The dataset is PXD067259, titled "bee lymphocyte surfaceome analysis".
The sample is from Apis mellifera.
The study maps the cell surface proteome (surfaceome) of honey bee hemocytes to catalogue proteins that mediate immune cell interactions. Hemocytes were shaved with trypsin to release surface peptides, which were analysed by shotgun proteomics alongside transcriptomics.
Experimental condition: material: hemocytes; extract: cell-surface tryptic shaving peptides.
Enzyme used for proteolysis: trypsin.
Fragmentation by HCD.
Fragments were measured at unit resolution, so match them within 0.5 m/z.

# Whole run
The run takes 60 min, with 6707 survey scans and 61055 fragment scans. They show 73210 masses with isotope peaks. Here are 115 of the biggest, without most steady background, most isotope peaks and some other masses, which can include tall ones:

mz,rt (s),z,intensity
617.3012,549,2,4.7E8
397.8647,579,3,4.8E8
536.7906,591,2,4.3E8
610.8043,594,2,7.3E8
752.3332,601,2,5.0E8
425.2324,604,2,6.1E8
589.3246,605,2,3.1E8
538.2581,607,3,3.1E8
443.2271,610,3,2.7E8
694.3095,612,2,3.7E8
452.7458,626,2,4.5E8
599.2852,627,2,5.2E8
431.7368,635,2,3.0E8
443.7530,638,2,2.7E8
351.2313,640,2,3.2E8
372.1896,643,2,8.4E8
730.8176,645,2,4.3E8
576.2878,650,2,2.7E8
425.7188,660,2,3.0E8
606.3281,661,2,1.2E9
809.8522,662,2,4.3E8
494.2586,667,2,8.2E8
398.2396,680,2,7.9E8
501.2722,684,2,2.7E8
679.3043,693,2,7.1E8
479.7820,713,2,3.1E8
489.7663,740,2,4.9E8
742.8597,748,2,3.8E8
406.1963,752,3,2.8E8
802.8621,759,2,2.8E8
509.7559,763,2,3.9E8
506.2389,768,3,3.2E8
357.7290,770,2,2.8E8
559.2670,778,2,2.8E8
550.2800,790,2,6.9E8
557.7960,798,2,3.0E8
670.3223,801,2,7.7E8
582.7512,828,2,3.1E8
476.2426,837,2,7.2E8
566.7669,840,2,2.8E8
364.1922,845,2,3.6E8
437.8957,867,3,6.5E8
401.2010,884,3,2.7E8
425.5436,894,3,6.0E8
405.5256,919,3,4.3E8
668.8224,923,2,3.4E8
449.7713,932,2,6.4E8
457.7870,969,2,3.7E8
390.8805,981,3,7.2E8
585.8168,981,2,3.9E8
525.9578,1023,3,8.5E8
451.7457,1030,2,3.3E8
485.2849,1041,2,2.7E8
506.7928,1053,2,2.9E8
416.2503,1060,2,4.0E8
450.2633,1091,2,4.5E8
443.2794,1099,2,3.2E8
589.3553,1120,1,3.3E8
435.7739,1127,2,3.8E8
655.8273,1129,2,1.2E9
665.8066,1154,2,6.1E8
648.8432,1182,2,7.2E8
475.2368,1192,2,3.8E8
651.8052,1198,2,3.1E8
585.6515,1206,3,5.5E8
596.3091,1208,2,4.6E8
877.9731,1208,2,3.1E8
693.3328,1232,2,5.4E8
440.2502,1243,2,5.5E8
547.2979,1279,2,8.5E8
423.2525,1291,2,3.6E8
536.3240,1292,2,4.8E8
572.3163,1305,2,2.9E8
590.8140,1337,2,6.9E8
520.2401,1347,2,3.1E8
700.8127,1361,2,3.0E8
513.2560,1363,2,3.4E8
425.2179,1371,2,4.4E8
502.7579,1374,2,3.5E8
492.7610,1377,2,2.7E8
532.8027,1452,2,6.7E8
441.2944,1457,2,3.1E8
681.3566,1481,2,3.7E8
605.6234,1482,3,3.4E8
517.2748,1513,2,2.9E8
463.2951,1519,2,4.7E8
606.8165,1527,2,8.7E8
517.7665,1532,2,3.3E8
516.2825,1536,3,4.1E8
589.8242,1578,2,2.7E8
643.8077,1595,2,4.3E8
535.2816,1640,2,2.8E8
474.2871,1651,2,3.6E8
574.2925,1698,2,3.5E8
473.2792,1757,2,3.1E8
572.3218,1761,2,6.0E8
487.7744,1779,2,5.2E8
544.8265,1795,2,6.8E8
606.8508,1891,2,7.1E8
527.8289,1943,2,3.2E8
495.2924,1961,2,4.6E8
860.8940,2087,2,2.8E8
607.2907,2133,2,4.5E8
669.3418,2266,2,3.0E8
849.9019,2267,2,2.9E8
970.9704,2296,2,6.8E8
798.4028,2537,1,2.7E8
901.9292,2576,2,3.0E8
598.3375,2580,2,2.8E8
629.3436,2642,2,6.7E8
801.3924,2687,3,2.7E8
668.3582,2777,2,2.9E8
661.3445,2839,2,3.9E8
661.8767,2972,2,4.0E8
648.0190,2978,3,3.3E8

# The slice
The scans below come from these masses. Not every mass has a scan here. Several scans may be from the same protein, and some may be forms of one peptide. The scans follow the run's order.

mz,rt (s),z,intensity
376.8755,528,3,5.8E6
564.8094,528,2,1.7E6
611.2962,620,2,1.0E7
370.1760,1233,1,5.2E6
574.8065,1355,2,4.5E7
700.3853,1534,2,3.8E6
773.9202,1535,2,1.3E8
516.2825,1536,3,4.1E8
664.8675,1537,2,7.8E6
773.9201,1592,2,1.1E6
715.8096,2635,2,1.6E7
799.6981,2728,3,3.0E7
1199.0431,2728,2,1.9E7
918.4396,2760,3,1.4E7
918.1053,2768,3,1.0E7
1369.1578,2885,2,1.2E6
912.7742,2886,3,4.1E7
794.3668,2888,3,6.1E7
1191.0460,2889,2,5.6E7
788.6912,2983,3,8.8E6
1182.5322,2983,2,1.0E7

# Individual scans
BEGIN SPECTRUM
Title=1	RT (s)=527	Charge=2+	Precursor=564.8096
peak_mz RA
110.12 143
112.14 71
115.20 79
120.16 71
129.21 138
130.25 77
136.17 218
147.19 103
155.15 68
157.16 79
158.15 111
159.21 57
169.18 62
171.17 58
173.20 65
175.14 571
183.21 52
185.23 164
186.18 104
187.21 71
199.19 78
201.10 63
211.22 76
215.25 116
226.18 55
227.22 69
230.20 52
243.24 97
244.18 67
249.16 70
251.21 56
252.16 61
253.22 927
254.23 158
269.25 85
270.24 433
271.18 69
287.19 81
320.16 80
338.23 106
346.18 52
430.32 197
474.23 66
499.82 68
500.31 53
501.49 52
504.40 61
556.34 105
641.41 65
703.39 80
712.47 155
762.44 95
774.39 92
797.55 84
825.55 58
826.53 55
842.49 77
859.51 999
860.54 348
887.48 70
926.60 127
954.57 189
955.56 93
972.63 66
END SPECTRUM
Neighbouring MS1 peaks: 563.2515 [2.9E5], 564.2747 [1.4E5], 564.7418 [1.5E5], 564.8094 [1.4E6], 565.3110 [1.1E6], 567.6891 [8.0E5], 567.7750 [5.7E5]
Interpreted peaks: y(1)-H2O = 157.16; y(1)-NH3 = 158.15; y(1) = 175.14; b(2)-H2O = 252.16; b(2)-NH3 = 253.22; b(2) = 270.24; y(2)-NH3 = 287.19; y(8)++ = 430.32; y(4) = 504.40; b(7) = 712.47; y(7) = 762.44; a(8) = 797.55; b(8) = 825.55; y(8)-NH3 = 842.49; y(8) = 859.51; y(8) isotope = 860.54; a(9) = 926.60; b(9) = 954.57; b(9) isotope = 955.56
Possible identities: {"LRPGSNSIER": 0.99}

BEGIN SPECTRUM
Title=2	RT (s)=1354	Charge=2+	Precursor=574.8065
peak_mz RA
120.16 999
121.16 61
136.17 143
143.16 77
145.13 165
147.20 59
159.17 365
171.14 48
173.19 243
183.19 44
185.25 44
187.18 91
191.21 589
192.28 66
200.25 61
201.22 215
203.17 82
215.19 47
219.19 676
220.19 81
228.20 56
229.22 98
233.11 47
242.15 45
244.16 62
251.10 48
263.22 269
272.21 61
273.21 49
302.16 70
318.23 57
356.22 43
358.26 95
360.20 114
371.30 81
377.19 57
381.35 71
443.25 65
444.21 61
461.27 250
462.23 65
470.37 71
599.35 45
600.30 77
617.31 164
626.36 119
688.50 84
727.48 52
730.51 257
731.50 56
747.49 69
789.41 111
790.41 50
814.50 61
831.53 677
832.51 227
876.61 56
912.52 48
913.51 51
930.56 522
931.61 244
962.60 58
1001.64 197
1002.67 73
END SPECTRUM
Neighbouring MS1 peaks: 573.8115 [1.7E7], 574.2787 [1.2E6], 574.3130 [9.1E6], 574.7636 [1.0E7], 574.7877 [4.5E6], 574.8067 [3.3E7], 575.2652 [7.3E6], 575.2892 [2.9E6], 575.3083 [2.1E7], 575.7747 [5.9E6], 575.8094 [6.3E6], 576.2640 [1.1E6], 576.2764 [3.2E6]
Interpreted peaks: a(2) = 191.21; b(2)-H2O = 201.22; y(2)-NH3 = 203.17; b(2) = 219.19; y(2) = 220.19; b(3) = 318.23; y(5)-H2O = 443.25; y(5) = 461.27; y(5) isotope = 462.23; y(6)-H2O = 599.35; y(6)-NH3 = 600.30; y(6) = 617.31; b(6) = 688.50; y(7) = 730.51; y(7) isotope = 731.50; y(8) = 831.53; y(8) isotope = 832.51; y(9)-NH3 = 913.51; y(9) = 930.56; y(9) isotope = 931.61; y(10) = 1001.64; y(10) isotope = 1002.67
Possible identities: {"FAVTLRPGSNS": 0.99}

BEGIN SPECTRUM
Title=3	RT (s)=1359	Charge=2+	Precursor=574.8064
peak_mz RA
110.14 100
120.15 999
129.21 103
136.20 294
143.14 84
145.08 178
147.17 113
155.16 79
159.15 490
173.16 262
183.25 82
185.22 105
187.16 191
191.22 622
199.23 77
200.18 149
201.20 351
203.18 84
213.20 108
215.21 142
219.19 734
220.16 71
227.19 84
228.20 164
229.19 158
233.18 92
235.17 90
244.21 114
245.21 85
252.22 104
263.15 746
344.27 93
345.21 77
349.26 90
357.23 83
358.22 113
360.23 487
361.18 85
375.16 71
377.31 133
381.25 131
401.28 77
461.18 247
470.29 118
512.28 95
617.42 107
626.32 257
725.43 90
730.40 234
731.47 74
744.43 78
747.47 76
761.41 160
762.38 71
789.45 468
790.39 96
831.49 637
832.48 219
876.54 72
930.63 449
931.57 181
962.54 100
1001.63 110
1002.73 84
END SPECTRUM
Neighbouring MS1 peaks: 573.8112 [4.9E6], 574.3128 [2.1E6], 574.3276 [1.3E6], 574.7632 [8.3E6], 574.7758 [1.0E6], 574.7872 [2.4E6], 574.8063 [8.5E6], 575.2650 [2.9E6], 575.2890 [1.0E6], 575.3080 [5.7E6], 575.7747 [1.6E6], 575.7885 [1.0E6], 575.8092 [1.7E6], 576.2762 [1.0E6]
Same precursor as scan 2 and at about the same time. The peaks in common include scan 2's b(2), y(2), y(5), y(6), y(7), y(8), y(9) and y(10).
Interpreted peaks: a(2) = 191.22; b(2)-H2O = 201.20; b(2) = 219.19; y(2) = 220.16; b(4)-H2O = 401.28; y(5) = 461.18; y(6) = 617.42; y(7) = 730.40; y(7) isotope = 731.47; y(8) = 831.49; y(8) isotope = 832.48; y(9) = 930.63; y(9) isotope = 931.57; y(10) = 1001.63; y(10) isotope = 1002.73
Possible identities: {"FAVTLRPGSNS": 0.99}

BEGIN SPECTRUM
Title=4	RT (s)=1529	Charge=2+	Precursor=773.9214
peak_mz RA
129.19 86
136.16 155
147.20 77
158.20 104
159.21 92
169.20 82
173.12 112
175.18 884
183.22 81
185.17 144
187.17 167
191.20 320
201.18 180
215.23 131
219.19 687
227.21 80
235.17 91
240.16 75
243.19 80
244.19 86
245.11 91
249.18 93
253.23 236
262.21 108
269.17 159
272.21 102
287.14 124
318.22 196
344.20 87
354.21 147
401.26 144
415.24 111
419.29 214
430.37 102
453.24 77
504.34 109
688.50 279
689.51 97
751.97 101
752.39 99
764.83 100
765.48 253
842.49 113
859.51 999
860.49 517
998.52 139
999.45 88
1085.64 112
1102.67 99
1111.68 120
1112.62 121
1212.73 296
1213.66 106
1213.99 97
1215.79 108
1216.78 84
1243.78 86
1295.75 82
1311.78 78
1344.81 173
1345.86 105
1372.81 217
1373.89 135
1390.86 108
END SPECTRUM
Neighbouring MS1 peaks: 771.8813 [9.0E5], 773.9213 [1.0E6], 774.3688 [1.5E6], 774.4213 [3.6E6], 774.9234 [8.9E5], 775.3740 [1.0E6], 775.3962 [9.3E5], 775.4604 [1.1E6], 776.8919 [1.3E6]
Relative to scan 2, this peptide measures about 398.23 Da heavier. Shared peaks include that scan's b(2), b(3) and b(6). Shifted by that mass: that scan's y(5) to 859.51 (y(8) here).
Interpreted peaks: y(1)-NH3 = 158.20; y(1) = 175.18; a(2) = 191.20; b(2)-H2O = 201.18; b(2) = 219.19; b(3) = 318.22; b(4)-H2O = 401.26; b(4) = 419.29; y(8)++ = 430.37; y(4) = 504.34; b(6) = 688.50; b(6) isotope = 689.51; precursor-H2O++ = 764.83; b(8) or y(8)-NH3 = 842.49; y(8) = 859.51; y(8) isotope = 860.49; y(9)-NH3 = 998.52; y(9)-NH3 isotope = 999.45; a(11) = 1102.67; y(10)-NH3 = 1111.68; b(11)-H2O = 1112.62; y(11)-NH3 = 1212.73; y(11)-NH3 isotope = 1213.66; a(12) = 1215.79; b(12) = 1243.78; y(12)-NH3 = 1311.78; a(13) = 1344.81; b(13) = 1372.81; b(13) isotope = 1373.89
Possible identities: {"FAVTLRPGSNSIER": 0.99}

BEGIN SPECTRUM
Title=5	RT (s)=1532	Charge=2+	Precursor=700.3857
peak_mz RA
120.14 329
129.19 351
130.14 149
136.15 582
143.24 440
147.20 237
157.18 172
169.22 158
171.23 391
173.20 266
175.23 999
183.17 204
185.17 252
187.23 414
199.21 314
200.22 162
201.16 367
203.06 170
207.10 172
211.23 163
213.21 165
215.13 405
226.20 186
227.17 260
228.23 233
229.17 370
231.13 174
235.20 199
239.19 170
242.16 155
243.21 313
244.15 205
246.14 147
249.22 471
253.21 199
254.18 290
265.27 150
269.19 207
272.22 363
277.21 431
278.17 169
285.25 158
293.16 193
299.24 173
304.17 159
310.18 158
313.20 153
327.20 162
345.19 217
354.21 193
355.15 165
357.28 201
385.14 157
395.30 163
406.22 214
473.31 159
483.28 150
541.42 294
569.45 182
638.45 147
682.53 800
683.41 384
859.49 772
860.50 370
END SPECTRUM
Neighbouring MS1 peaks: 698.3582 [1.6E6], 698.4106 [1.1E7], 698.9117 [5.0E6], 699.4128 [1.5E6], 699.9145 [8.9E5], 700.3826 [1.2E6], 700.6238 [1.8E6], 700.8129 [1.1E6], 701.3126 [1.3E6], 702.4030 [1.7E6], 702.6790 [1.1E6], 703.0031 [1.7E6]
Relative to scan 4, the neutral mass is about 147.07 Da lighter. The two peak together, so the shorter may have broken off the longer in the ion source. Recurring here: scan 4's y(1) and y(8). Moved by the same mass: that scan's b(3) to 171.23 (b(2) here), b(4) to 272.22 (b(3) here), b(6) to 541.42 (b(5) here).
Interpreted peaks: a(2) = 143.24; y(1)-H2O = 157.18; b(2) = 171.23; y(1) = 175.23; b(3)-H2O = 254.18; b(3) = 272.22; y(2) = 304.17; a(4) = 357.28; b(5) = 541.42; b(6) = 638.45; y(8) = 859.49; y(8) isotope = 860.50
Possible identities: {"AVTLRPGSNSIER": 0.99}

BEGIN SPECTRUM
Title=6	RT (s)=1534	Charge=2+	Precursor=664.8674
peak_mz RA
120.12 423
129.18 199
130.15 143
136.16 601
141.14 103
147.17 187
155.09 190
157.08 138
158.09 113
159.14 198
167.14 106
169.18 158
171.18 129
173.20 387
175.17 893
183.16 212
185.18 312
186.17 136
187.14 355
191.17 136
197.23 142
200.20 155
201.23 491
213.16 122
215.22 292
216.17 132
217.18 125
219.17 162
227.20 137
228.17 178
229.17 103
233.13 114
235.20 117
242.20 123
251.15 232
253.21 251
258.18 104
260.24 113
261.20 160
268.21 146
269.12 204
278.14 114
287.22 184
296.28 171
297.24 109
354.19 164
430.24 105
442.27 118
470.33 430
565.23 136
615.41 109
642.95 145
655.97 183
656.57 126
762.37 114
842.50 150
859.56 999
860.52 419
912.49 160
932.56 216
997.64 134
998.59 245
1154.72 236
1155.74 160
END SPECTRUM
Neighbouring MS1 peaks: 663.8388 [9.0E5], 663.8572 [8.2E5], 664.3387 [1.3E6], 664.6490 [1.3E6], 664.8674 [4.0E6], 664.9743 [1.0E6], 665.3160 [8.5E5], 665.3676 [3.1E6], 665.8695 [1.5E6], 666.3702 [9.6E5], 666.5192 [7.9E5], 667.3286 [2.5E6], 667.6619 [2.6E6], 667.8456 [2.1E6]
Against scan 5, the neutral mass is about 71.04 Da lighter. The peaks in common include scan 5's y(1) and y(8). Shifted by that mass: that scan's b(3) to 201.23 (b(2) here), b(5) to 470.33 (b(4) here).
Interpreted peaks: a(2) = 173.20; y(1) = 175.17; b(2)-H2O = 183.16; b(2) = 201.23; y(2)-NH3 = 287.22; b(3)-H2O = 296.28; b(4) = 470.33; y(11)++ = 615.41; precursor-H2O++ = 655.97; y(7) = 762.37; y(8)-NH3 = 842.50; y(8) = 859.56; y(8) isotope = 860.52; b(9) = 912.49; y(9)-H2O or a(10) = 997.64; y(9)-NH3 = 998.59; b(11) = 1154.72; b(11) isotope = 1155.74
Possible identities: {"VTLRPGSNSIER": 0.99}

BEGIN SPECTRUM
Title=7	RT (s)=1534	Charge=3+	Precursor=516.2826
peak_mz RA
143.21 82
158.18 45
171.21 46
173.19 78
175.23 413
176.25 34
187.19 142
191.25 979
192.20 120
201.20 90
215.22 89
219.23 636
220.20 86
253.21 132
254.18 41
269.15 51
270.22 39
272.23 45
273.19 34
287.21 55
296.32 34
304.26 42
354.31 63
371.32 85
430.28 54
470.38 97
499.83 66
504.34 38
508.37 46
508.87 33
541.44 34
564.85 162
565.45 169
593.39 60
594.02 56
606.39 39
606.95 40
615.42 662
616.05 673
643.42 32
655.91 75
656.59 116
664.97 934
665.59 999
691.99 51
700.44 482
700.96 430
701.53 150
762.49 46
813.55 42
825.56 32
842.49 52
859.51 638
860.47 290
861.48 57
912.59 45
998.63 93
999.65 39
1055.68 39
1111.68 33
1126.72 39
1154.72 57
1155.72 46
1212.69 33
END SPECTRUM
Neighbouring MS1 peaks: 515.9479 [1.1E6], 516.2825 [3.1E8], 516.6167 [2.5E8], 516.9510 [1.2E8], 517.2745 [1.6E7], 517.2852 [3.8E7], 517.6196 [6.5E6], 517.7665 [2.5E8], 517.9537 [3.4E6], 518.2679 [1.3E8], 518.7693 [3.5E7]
Same neutral mass as scan 4, in a different charge state and at about the same time. Recurring here: that scan's b(2), y(1), y(4), y(8) and y(8)++.
Interpreted peaks: y(1)-NH3 = 158.18; y(1) = 175.23; a(2) = 191.25; b(2)-H2O = 201.20; b(2) = 219.23; y(2)-NH3 = 287.21; y(2) = 304.26; y(10)-H2O+++ or y(10)-NH3+++ = 371.32; y(8)++ = 430.28; y(4) = 504.34; y(9)++ = 508.37; y(10)++ = 564.85; y(11)++ = 615.42; y(12)++ = 664.97; y(13)++ = 700.44; y(7) = 762.49; b(8)-NH3 = 825.56; y(8) = 859.51; y(8) isotope = 860.47; b(9)-NH3 = 912.59; y(9)-NH3 = 998.63; y(9)-NH3 isotope = 999.65; y(10)-NH3 = 1111.68
Possible identities: {"FAVTLRPGSNSIER": 0.99}

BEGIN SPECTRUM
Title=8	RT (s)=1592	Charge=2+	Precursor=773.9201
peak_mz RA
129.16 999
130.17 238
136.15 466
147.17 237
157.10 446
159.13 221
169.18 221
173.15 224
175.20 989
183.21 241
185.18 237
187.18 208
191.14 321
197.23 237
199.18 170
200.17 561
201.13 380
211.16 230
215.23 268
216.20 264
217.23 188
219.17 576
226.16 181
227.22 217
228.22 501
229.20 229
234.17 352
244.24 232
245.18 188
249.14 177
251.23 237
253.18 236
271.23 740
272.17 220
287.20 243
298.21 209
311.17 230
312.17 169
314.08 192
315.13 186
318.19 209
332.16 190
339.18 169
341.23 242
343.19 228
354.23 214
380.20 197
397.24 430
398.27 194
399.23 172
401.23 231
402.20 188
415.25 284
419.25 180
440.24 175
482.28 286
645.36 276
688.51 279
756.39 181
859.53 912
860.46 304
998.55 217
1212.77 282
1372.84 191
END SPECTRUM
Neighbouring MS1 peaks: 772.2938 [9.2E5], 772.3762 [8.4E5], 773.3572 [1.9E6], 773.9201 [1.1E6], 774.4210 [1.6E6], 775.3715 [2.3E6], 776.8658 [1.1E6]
Same neutral mass as scan 7, in a different charge state. Shared peaks include that scan's b(2), y(1) and y(8).
Interpreted peaks: y(1)-H2O = 157.10; y(1) = 175.20; a(2) = 191.14; b(2) = 219.17; y(2)-NH3 = 287.20; b(3) = 318.19; b(4)-H2O = 401.23; b(4) = 419.25; b(6) = 688.51; y(8) = 859.53; y(8) isotope = 860.46; y(9)-NH3 = 998.55; y(11)-NH3 = 1212.77; b(13) = 1372.84
Possible identities: {"FAVTLRPGSNSIER": 0.90}

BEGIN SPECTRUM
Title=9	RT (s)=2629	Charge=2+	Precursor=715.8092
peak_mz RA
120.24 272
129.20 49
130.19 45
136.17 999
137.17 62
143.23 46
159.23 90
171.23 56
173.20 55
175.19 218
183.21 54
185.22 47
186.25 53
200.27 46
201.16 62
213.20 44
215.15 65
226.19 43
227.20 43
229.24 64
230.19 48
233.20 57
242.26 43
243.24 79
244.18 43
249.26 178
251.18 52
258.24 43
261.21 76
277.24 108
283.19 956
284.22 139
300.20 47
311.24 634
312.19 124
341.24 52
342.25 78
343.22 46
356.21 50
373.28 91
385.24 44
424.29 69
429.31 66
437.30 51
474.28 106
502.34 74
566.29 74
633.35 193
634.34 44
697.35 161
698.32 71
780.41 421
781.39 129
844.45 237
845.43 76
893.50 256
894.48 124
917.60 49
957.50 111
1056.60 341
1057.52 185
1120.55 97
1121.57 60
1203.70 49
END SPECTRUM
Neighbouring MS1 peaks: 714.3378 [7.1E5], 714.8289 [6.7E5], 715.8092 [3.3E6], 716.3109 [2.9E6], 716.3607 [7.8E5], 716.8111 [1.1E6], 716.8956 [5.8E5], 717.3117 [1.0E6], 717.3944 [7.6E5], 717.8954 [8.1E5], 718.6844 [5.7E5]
Interpreted peaks: immonium F = 120.24; y(1) = 175.19; a(2) = 283.19; b(2) = 311.24; y(3) = 437.30; b(3) = 474.28; y(4) = 566.29; y(5) = 697.35; y(5) isotope = 698.32; y(6) = 844.45; y(6) isotope = 845.43; y(7) = 957.50; y(8) = 1120.55; y(8) isotope = 1121.57
Possible identities: {"YFYLFMEM[Oxidation]DR": 0.95}

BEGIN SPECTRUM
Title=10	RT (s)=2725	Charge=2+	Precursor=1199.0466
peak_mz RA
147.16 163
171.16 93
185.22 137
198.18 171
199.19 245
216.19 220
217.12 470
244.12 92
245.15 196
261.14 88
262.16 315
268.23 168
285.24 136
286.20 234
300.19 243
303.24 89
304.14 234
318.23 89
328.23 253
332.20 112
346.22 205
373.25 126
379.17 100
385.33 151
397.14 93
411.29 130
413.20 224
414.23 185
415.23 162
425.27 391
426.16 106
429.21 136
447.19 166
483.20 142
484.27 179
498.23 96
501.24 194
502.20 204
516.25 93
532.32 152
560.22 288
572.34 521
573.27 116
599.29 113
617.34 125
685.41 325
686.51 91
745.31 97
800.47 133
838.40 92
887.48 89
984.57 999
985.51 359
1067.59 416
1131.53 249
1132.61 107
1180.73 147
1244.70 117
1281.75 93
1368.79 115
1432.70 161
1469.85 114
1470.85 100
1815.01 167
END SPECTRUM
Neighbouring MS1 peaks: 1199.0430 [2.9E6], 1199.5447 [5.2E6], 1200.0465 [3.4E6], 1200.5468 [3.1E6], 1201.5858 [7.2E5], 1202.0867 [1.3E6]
Interpreted peaks: y(1) = 147.16; b(2)-H2O = 198.18; b(2)-NH3 = 199.19; b(2) = 216.19; y(2)-H2O = 244.12; y(2)-NH3 = 245.15; y(2) = 262.16; b(3)-H2O = 285.24; b(3)-NH3 = 286.20; b(3) = 303.24; y(3) = 425.27; y(3) isotope = 426.16; b(5)-H2O = 501.24; b(5)-NH3 = 502.20; y(4) = 572.34; y(4) isotope = 573.27; b(6)-NH3 = 599.29; y(5) = 685.41; y(5) isotope = 686.51; b(7)-H2O = 745.31; y(6) = 800.47; y(7) = 887.48; y(8) = 984.57; y(8) isotope = 985.51; y(9) = 1131.53; y(9) isotope = 1132.61; y(10) = 1244.70; y(12) = 1432.70
Possible identities: {"QSSESPFTTSTIM[Oxidation]PSDIFYDK": 0.99}

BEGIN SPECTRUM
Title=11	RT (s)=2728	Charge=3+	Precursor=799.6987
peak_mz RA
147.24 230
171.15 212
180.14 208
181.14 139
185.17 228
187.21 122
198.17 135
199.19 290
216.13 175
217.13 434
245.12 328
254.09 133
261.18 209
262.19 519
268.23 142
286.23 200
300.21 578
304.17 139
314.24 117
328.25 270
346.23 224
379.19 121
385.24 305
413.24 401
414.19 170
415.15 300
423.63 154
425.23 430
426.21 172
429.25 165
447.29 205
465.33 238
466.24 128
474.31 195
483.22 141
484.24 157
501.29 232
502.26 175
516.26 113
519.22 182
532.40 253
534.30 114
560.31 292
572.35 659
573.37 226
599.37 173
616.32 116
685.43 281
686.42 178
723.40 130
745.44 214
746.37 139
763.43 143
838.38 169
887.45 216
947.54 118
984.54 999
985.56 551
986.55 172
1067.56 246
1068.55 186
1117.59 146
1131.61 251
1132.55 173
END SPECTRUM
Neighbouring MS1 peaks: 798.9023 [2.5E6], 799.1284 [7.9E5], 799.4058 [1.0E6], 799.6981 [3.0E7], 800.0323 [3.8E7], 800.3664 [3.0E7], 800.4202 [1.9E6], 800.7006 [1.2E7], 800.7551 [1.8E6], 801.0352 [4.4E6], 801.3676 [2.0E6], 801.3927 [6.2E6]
Same neutral mass as scan 10, in a different charge state and at about the same time. Recurring here: that scan's y(1), y(2), y(3), y(4), y(5), y(7), y(8) and y(9).
Interpreted peaks: y(1) = 147.24; b(2)-H2O = 198.17; b(2) = 216.13; y(2) = 262.19; y(3) = 425.23; y(3) isotope = 426.21; b(5)-H2O = 501.29; b(5) = 519.22; y(4) = 572.35; y(4) isotope = 573.37; b(6) = 616.32; y(5) = 685.43; b(7) = 763.43; y(7) = 887.45; y(8) = 984.54; y(8) isotope = 985.56; y(9) = 1131.61; y(9) isotope = 1132.55
Possible identities: {"QSSESPFTTSTIM[Oxidation]PSDIFYDK": 0.99}

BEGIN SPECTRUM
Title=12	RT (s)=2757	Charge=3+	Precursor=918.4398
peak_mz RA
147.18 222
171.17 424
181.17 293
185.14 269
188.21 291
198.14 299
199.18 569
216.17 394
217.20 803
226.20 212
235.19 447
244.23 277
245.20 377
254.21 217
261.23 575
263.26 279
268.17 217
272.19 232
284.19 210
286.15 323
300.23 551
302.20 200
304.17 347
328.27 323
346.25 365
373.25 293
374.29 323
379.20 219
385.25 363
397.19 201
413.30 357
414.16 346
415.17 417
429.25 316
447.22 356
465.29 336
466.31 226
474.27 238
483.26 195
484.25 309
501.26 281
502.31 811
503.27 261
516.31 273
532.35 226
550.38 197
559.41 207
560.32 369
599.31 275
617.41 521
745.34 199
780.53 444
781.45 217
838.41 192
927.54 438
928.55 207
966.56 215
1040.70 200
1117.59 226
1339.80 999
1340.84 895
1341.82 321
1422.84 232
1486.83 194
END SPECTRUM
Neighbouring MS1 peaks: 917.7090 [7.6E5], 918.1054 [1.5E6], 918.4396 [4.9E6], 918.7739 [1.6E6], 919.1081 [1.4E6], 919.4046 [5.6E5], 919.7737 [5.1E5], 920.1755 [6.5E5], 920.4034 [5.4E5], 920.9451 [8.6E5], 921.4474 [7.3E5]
Interpreted peaks: y(1) = 147.18; a(2) = 188.21; b(2)-H2O = 198.14; b(2)-NH3 = 199.18; b(2) = 216.17; y(2)-NH3 = 244.23; y(2) = 261.23; b(3)-NH3 = 286.15; y(3) = 374.29; b(4)-NH3 = 415.17; b(9)++ = 483.26; b(5)-H2O = 501.26; y(4) = 502.31; y(4) isotope = 503.27; b(6)-NH3 = 599.31; y(5) = 617.41; b(7)-H2O = 745.34; y(6) = 780.53; y(6) isotope = 781.45; y(7) = 927.54; y(7) isotope = 928.55; y(8) = 1040.70; y(11) = 1339.80; y(11) isotope = 1340.84; y(12) = 1486.83
Possible identities: {"QSSESPFTTSTIM[Oxidation]PSDIFYDKLNK with an M+1 precursor": 0.99}

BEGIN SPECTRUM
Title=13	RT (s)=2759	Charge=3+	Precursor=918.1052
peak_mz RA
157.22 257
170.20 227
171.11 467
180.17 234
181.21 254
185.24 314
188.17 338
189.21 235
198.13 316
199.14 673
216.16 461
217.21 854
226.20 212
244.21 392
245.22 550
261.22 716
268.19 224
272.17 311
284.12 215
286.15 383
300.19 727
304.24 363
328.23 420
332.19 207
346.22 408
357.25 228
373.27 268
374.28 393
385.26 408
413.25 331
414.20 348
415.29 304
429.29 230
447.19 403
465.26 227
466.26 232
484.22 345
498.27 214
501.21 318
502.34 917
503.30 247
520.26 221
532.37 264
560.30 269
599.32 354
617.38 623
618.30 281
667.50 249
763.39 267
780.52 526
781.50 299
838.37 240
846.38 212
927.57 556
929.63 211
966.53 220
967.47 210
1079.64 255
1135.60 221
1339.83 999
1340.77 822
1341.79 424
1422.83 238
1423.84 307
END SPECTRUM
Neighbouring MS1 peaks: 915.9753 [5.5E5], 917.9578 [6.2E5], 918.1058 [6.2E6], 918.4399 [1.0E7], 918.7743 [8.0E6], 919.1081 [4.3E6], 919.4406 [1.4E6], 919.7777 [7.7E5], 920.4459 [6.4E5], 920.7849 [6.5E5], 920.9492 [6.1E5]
Compared with scan 10, this peptide measures about 355.22 Da heavier. Recurring here: that scan's b(2). Moved by the same mass: that scan's y(1) to 502.34 (y(4) here), y(2) to 617.38 (y(5) here), y(3) to 780.52 (y(6) here), y(4) to 927.57 (y(7) here), y(8) to 1339.83 (y(11) here).
Interpreted peaks: a(2) = 188.17; b(2)-H2O = 198.13; b(2)-NH3 = 199.14; b(2) = 216.16; y(2) = 261.22; b(3)-NH3 = 286.15; y(3)-NH3 = 357.25; y(3) = 374.28; b(4)-H2O = 414.20; b(5)-H2O = 501.21; y(4) = 502.34; y(4) isotope = 503.30; y(5) = 617.38; y(5) isotope = 618.30; b(7) = 763.39; y(6) = 780.52; y(6) isotope = 781.50; b(8)-H2O = 846.38; y(7) = 927.57; b(11)-H2O = 1135.60; y(11) = 1339.83; y(11) isotope = 1340.77
Possible identities: {"QSSESPFTTSTIM[Oxidation]PSDIFYDKLNK": 0.90}

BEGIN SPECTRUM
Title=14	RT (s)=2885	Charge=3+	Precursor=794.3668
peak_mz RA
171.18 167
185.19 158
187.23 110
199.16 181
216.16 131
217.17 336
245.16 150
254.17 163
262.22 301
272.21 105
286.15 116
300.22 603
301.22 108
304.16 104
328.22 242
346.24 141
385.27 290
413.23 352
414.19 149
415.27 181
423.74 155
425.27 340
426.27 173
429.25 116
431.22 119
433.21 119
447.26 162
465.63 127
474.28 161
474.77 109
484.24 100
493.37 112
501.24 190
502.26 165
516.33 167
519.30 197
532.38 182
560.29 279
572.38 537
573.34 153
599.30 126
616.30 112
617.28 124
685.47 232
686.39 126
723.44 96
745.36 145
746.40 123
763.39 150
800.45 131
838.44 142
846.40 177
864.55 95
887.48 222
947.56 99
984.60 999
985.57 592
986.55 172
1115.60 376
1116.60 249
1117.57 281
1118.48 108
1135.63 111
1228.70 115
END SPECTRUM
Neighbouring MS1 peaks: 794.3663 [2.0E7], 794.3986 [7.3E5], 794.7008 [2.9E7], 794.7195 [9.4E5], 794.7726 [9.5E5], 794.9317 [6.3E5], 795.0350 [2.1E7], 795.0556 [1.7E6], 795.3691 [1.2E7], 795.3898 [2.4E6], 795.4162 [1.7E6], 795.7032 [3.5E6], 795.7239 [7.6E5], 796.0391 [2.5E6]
Relative to scan 11, the neutral mass is about 16.00 Da lighter. Shared peaks include that scan's b(6), b(7), y(2), y(3), y(4), y(5), y(7) and y(8). Shifted by that mass: that scan's y(9) to 1115.60.
Interpreted peaks: b(2)-NH3 = 199.16; b(2) = 216.16; y(2)-NH3 = 245.16; y(2) = 262.22; b(3)-NH3 = 286.15; b(4)-NH3 = 415.27; y(3) = 425.27; b(5)-H2O = 501.24; b(5) = 519.30; y(4) = 572.38; y(4) isotope = 573.34; b(6)-NH3 = 599.30; b(6) = 616.30; y(5) = 685.47; y(5) isotope = 686.39; b(7)-H2O = 745.36; b(7) = 763.39; y(6) = 800.45; b(8)-H2O = 846.40; b(8) = 864.55; y(7) = 887.48; b(9)-H2O = 947.56; y(8) = 984.60; y(8) isotope = 985.57; y(9) = 1115.60; y(9) isotope = 1116.60; y(10) = 1228.70
Possible identities: {"QSSESPFTTSTIMPSDIFYDK": 0.99}

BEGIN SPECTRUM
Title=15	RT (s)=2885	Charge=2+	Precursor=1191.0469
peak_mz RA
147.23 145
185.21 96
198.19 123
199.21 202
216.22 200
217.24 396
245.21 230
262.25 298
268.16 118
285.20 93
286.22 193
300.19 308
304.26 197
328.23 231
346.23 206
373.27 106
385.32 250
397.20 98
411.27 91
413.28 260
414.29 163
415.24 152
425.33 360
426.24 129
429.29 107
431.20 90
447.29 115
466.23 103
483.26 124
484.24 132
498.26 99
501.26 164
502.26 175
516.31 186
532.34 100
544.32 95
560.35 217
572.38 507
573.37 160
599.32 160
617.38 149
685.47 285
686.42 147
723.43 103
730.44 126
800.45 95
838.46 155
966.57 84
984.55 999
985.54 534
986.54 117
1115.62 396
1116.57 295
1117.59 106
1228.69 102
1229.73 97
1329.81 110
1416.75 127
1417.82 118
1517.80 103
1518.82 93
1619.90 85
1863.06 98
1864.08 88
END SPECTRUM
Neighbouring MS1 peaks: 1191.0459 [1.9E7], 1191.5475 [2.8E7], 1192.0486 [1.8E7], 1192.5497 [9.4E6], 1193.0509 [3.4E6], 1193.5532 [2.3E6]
Same neutral mass as scan 14, in a different charge state and at about the same time. Shared peaks include scan 14's y(2), y(3), y(4), y(5), y(6), y(8), y(9) and y(10).
Interpreted peaks: y(1) = 147.23; b(2)-H2O = 198.19; b(2)-NH3 = 199.21; b(2) = 216.22; y(2)-NH3 = 245.21; y(2) = 262.25; b(3)-H2O = 285.20; b(3)-NH3 = 286.22; y(3) = 425.33; y(3) isotope = 426.24; b(5)-H2O = 501.26; b(5)-NH3 = 502.26; y(4) = 572.38; y(4) isotope = 573.37; b(6)-NH3 = 599.32; y(5) = 685.47; y(5) isotope = 686.42; y(6) = 800.45; y(8)-H2O or y(17)-H2O++ = 966.57; y(8) = 984.55; y(8) isotope = 985.54; y(9) = 1115.62; y(9) isotope = 1116.57; y(10) = 1228.69; y(10) isotope = 1229.73; y(11) = 1329.81; y(12) = 1416.75; y(12) isotope = 1417.82; y(13) = 1517.80; y(13) isotope = 1518.82; y(16) = 1863.06; y(16) isotope = 1864.08
Possible identities: {"QSSESPFTTSTIMPSDIFYDK": 0.99}

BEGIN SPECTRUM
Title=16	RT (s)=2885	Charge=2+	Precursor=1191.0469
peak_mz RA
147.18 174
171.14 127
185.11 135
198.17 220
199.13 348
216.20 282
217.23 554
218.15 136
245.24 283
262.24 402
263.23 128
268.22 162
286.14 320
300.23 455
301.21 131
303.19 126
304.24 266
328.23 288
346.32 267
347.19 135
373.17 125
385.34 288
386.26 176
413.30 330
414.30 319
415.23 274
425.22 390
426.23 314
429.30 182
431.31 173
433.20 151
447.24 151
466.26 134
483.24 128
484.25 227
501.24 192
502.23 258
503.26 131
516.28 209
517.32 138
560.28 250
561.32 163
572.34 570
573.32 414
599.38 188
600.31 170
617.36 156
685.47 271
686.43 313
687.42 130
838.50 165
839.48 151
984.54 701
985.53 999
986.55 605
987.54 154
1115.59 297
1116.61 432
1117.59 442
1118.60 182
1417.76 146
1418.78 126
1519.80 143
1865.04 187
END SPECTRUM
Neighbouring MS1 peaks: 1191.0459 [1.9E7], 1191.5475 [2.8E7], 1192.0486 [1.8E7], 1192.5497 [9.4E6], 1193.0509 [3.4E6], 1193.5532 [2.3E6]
Same precursor as scan 15 and at about the same time. The peaks in common include scan 15's b(2), y(1), y(2), y(3), y(4), y(5), y(8) and y(9).
Interpreted peaks: y(1) = 147.18; b(2)-H2O = 198.17; b(2)-NH3 = 199.13; b(2) = 216.20; y(2)-NH3 = 245.24; y(2) = 262.24; b(3)-NH3 = 286.14; b(3) = 303.19; y(3) = 425.22; b(5)-H2O = 501.24; b(5)-NH3 = 502.23; y(4) = 572.34; b(6)-NH3 = 599.38; y(5) = 685.47; y(8) = 984.54; y(9) = 1115.59
Possible identities: {"QSSESPFTTSTIMPSDIFYDK": 0.90}

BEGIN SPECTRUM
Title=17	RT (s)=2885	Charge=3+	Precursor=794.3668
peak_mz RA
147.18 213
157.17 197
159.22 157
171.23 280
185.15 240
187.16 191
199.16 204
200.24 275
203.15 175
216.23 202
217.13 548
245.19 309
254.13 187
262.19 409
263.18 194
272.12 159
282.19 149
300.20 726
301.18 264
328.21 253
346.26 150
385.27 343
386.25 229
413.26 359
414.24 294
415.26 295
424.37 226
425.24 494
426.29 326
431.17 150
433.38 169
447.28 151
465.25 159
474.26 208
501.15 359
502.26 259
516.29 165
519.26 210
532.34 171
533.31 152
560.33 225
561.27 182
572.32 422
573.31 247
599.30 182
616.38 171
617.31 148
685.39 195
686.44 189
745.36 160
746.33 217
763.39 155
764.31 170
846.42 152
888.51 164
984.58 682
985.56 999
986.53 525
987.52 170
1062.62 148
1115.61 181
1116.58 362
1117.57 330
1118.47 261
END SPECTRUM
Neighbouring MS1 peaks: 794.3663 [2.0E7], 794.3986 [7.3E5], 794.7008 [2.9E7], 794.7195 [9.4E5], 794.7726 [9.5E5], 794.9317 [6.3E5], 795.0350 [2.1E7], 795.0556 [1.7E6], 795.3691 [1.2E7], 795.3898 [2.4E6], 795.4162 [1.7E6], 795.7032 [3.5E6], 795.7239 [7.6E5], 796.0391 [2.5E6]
Same precursor as scan 14 and at about the same time. The peaks in common include scan 14's b(6), b(7), y(2), y(3), y(4), y(5), y(8) and y(9).
Interpreted peaks: y(1) = 147.18; b(2)-NH3 = 199.16; b(2) = 216.23; y(2) = 262.19; b(4)-NH3 = 415.26; y(3) = 425.24; b(5)-H2O = 501.15; b(5) = 519.26; y(4) = 572.32; b(6)-NH3 = 599.30; b(6) = 616.38; y(5) = 685.39; b(7)-H2O = 745.36; b(7)-NH3 = 746.33; b(7) = 763.39; b(8)-H2O = 846.42; y(8) = 984.58; y(9) = 1115.61
Possible identities: {"QSSESPFTTSTIMPSDIFYDK": 0.99}

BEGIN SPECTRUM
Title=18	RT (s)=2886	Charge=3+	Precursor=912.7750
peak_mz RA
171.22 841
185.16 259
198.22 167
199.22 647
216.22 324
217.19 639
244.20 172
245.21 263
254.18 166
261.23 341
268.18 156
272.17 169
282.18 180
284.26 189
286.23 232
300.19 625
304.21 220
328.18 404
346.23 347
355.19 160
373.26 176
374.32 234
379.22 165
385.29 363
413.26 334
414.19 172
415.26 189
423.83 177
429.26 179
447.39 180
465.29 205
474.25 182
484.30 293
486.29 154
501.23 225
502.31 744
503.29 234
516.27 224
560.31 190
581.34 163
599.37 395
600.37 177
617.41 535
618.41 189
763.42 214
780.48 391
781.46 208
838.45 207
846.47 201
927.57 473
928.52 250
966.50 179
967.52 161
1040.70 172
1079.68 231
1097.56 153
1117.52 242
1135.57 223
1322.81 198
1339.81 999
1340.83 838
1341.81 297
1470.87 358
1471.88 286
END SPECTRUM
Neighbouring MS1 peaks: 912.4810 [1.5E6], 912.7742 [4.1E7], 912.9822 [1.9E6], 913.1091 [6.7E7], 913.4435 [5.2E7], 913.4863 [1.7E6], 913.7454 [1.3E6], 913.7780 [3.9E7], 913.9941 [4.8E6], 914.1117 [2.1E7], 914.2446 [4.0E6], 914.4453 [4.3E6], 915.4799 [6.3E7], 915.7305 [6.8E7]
Relative to scan 13, this peptide measures about 15.99 Da lighter. Recurring here: scan 13's b(7), y(2), y(3), y(4), y(5), y(6), y(7) and y(11).
Interpreted peaks: b(2)-H2O = 198.22; b(2) = 216.22; y(2)-NH3 = 244.20; y(2) = 261.23; b(3)-NH3 = 286.23; y(3) = 374.32; b(4)-NH3 = 415.26; b(5)-H2O = 501.23; y(4) = 502.31; y(4) isotope = 503.29; y(5)-H2O or b(6)-NH3 = 599.37; y(5) = 617.41; y(5) isotope = 618.41; b(7) = 763.42; y(6) = 780.48; y(6) isotope = 781.46; b(8)-H2O = 846.47; y(7) = 927.57; y(7) isotope = 928.52; y(8) = 1040.70; b(11)-H2O = 1135.57; y(11)-NH3 = 1322.81; y(11) = 1339.81; y(11) isotope = 1340.83; y(12) = 1470.87; y(12) isotope = 1471.88
Possible identities: {"QSSESPFTTSTIMPSDIFYDKLNK": 0.90}

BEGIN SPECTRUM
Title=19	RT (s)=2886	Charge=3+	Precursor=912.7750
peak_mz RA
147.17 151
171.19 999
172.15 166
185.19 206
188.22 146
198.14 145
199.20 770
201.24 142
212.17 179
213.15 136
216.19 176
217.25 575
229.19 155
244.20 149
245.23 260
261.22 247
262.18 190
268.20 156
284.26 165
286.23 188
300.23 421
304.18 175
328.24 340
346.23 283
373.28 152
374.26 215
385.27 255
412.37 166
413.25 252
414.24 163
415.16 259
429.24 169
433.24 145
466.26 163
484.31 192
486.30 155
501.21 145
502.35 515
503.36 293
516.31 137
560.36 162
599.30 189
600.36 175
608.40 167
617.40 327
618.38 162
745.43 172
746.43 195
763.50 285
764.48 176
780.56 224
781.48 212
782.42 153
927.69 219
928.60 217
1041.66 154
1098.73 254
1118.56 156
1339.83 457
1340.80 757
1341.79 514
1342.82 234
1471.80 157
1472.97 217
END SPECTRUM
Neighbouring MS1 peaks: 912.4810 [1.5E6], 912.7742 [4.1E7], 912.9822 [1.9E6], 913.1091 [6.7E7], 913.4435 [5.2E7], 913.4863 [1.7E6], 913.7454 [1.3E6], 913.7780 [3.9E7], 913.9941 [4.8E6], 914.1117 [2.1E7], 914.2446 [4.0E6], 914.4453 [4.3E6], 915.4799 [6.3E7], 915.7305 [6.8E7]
The same precursor as scan 18 and at about the same time. Shared peaks include scan 18's b(2), y(2), y(3), y(4), y(5), y(6), y(7) and y(11).
Interpreted peaks: y(1) = 147.17; a(2) = 188.22; b(2)-H2O = 198.14; b(2)-NH3 = 199.20; b(2) = 216.19; y(2)-NH3 = 244.20; y(2) = 261.22; b(3)-NH3 = 286.23; y(3) = 374.26; b(4)-NH3 = 415.16; b(5)-H2O = 501.21; y(4) = 502.35; b(6)-NH3 or y(5)-H2O = 599.30; y(5) = 617.40; y(5) isotope = 618.38; b(7)-H2O = 745.43; b(7)-NH3 = 746.43; b(7) or y(6)-NH3 = 763.50; y(6) = 780.56; y(7) = 927.69; y(11) = 1339.83
Possible identities: {"QSSESPFTTSTIMPSDIFYDKLNK": 0.90}

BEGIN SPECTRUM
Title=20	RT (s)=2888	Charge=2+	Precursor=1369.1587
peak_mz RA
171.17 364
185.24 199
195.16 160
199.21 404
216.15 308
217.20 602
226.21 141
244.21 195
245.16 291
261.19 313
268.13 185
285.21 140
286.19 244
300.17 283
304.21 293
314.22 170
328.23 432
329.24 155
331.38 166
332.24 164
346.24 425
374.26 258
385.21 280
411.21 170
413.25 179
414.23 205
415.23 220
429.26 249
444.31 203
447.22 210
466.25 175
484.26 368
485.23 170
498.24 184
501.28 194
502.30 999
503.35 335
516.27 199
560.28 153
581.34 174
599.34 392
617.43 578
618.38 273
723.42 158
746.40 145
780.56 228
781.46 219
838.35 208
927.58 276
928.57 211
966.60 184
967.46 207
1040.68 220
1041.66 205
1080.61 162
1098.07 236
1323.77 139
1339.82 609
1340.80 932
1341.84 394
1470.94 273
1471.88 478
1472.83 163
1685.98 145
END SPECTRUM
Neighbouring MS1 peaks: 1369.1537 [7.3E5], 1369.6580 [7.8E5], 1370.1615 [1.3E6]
Interpreted peaks: b(2)-NH3 = 199.21; b(2) = 216.15; y(2)-NH3 = 244.21; y(2) = 261.19; b(3)-H2O = 285.21; b(3)-NH3 = 286.19; y(3) = 374.26; b(4)-H2O = 414.23; b(4)-NH3 = 415.23; b(5)-H2O = 501.28; y(4) = 502.30; y(4) isotope = 503.35; b(6)-NH3 or y(5)-H2O = 599.34; y(5) = 617.43; y(5) isotope = 618.38; b(7)-NH3 = 746.40; y(6) = 780.56; y(7) = 927.58; y(7) isotope = 928.57; y(8) = 1040.68; y(11) = 1339.82
Possible identities: {"QSSESPFTTSTIMPSDIFYDKLNK with an M+1 precursor": 0.90}

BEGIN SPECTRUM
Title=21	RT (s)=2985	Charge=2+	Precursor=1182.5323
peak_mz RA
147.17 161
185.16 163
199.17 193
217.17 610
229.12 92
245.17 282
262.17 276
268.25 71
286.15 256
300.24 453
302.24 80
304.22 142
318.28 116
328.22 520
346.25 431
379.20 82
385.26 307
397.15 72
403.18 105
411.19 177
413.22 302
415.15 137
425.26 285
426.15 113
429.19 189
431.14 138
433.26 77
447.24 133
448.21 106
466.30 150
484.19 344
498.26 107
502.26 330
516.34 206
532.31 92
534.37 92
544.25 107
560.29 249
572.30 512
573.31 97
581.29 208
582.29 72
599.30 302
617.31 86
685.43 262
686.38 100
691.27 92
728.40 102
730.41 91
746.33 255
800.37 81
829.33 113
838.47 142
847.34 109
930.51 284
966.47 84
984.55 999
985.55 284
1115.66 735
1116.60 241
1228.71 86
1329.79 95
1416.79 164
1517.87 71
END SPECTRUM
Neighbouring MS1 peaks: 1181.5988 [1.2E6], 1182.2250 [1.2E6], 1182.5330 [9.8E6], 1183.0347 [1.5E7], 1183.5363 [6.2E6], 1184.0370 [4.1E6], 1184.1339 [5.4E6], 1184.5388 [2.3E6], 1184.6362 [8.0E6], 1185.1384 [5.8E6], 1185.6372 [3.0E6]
Against scan 14, this peptide measures about 17.03 Da lighter. Recurring here: scan 14's y(2), y(3), y(4), y(5), y(6), y(8), y(9) and y(10). Moved by the same mass: scan 14's b(2) to 199.17, b(5) to 502.26, b(6) to 599.30, b(7) to 746.33, b(8) to 847.34.
Interpreted peaks: y(1) = 147.17; b(2) = 199.17; y(2)-NH3 = 245.17; y(2) = 262.17; b(3)-H2O = 268.25; b(3) = 286.15; b(4)-H2O = 397.15; b(4) = 415.15; y(3) = 425.26; y(3) isotope = 426.15; b(5)-H2O = 484.19; b(5) = 502.26; y(4) = 572.30; y(4) isotope = 573.31; b(6)-H2O = 581.29; b(6) = 599.30; y(5) = 685.43; y(5) isotope = 686.38; b(7)-H2O = 728.40; b(7) = 746.33; y(6) = 800.37; b(8)-H2O = 829.33; b(8) = 847.34; b(9)-H2O = 930.51; y(8)-H2O or y(17)-H2O++ = 966.47; y(8) = 984.55; y(8) isotope = 985.55; y(9) = 1115.66; y(9) isotope = 1116.60; y(10) = 1228.71; y(11) = 1329.79; y(12) = 1416.79; y(13) = 1517.87
Possible identities: {"[Gln->pyro-Glu]-QSSESPFTTSTIMPSDIFYDK": 0.99}

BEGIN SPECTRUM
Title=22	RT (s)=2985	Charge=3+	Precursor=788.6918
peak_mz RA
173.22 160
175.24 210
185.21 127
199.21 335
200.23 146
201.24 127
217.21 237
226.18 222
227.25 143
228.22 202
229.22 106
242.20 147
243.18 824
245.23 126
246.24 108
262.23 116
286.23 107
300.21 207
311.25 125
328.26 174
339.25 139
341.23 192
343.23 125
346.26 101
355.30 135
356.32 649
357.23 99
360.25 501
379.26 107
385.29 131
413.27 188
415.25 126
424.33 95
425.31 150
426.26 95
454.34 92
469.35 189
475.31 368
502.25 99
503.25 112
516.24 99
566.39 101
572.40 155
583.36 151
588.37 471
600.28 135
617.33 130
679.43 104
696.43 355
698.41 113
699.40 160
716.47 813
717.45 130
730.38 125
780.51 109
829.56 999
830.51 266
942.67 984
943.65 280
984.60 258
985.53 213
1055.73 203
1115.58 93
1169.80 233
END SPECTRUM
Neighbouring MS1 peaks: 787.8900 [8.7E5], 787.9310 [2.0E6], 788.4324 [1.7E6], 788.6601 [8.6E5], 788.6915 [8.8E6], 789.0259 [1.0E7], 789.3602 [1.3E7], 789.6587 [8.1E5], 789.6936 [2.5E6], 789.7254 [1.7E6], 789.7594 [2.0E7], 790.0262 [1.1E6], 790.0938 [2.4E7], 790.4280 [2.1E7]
Same neutral mass as scan 21, in a different charge state and at about the same time. Shared peaks include that scan's b(3), b(4), b(5), y(2), y(3), y(4), y(8) and y(9).
Interpreted peaks: b(2) = 199.21; y(2) = 262.23; b(3) = 286.23; y(5)++ = 343.23; b(4) = 415.25; y(3) = 425.31; b(5) = 502.25; y(4) = 572.40; b(14)-H2O++ = 730.38; y(8) = 984.60; y(9) = 1115.58
Possible identities: {"[Gln->pyro-Glu]-QSSESPFTTSTIMPSDIFYDK": 0.99}

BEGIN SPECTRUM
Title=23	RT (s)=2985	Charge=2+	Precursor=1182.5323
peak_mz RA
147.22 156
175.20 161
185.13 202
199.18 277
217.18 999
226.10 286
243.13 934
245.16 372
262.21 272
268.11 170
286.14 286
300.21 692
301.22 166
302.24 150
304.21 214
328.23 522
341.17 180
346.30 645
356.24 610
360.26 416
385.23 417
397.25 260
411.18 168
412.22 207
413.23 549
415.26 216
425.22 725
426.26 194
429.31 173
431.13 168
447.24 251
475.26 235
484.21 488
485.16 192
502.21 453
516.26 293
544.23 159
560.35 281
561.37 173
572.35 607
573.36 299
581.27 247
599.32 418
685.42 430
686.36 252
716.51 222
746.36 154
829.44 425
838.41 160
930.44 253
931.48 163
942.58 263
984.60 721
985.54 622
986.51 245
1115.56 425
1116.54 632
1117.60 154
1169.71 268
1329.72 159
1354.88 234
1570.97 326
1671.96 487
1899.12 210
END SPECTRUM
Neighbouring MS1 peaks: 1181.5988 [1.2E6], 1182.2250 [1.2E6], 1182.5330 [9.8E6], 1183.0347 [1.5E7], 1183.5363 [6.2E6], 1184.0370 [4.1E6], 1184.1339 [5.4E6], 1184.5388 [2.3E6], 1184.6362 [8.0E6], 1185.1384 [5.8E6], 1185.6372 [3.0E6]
Same precursor as scan 21 and at about the same time. Shared peaks include that scan's y(1), y(2), y(3), y(4), y(5), y(8), y(9) and y(11).
Interpreted peaks: y(1) = 147.22; b(2) = 199.18; y(2)-NH3 = 245.16; y(2) = 262.21; b(3)-H2O = 268.11; b(3) = 286.14; b(4)-H2O = 397.25; b(4) = 415.26; y(3) = 425.22; y(3) isotope = 426.26; b(5)-H2O = 484.21; b(5) = 502.21; y(4) = 572.35; y(4) isotope = 573.36; b(6)-H2O = 581.27; b(6) = 599.32; y(5) = 685.42; y(5) isotope = 686.36; b(7) = 746.36; b(8)-H2O = 829.44; b(9)-H2O = 930.44; y(8) = 984.60; y(9) = 1115.56; y(11) = 1329.72
Possible identities: {"[Gln->pyro-Glu]-QSSESPFTTSTIMPSDIFYDK": 0.99}

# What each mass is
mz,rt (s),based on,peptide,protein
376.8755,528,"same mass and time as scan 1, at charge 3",LRPGSNSIER,Hex70c
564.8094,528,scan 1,LRPGSNSIER,Hex70c
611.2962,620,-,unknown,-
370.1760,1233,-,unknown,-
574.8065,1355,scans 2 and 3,FAVTLRPGSNS,Hex70c
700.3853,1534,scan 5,AVTLRPGSNSIER,Hex70c
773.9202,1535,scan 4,FAVTLRPGSNSIER,Hex70c
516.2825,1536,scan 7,FAVTLRPGSNSIER,Hex70c
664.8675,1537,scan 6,VTLRPGSNSIER,Hex70c
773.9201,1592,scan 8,FAVTLRPGSNSIER,Hex70c
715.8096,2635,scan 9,YFYLFMEM[Oxidation]DR,Hex70c
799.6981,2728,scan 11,QSSESPFTTSTIM[Oxidation]PSDIFYDK,Hex70c
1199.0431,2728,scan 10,QSSESPFTTSTIM[Oxidation]PSDIFYDK,Hex70c
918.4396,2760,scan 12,QSSESPFTTSTIM[Oxidation]PSDIFYDKLNK with an M+1 precursor,Hex70c
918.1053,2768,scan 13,QSSESPFTTSTIM[Oxidation]PSDIFYDKLNK,Hex70c
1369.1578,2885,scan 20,QSSESPFTTSTIMPSDIFYDKLNK with an M+1 precursor,Hex70c
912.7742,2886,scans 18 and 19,QSSESPFTTSTIMPSDIFYDKLNK,Hex70c
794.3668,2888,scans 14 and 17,QSSESPFTTSTIMPSDIFYDK,Hex70c
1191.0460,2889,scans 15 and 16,QSSESPFTTSTIMPSDIFYDK,Hex70c
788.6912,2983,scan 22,[Gln->pyro-Glu]-QSSESPFTTSTIMPSDIFYDK,Hex70c
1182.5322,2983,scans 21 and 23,[Gln->pyro-Glu]-QSSESPFTTSTIMPSDIFYDK,Hex70c

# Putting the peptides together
- Scans 1, 2, 3, 4, 5, 6, 7, 8, 9, 10, 11, 12, 13, 14, 15, 16, 17, 18, 19, 20, 21, 22 and 23: 8 peptides of Hexamerin 70c (Hex70c, A0A8U1C2Y4). These scans cover residues 538-585 of its 686 residues.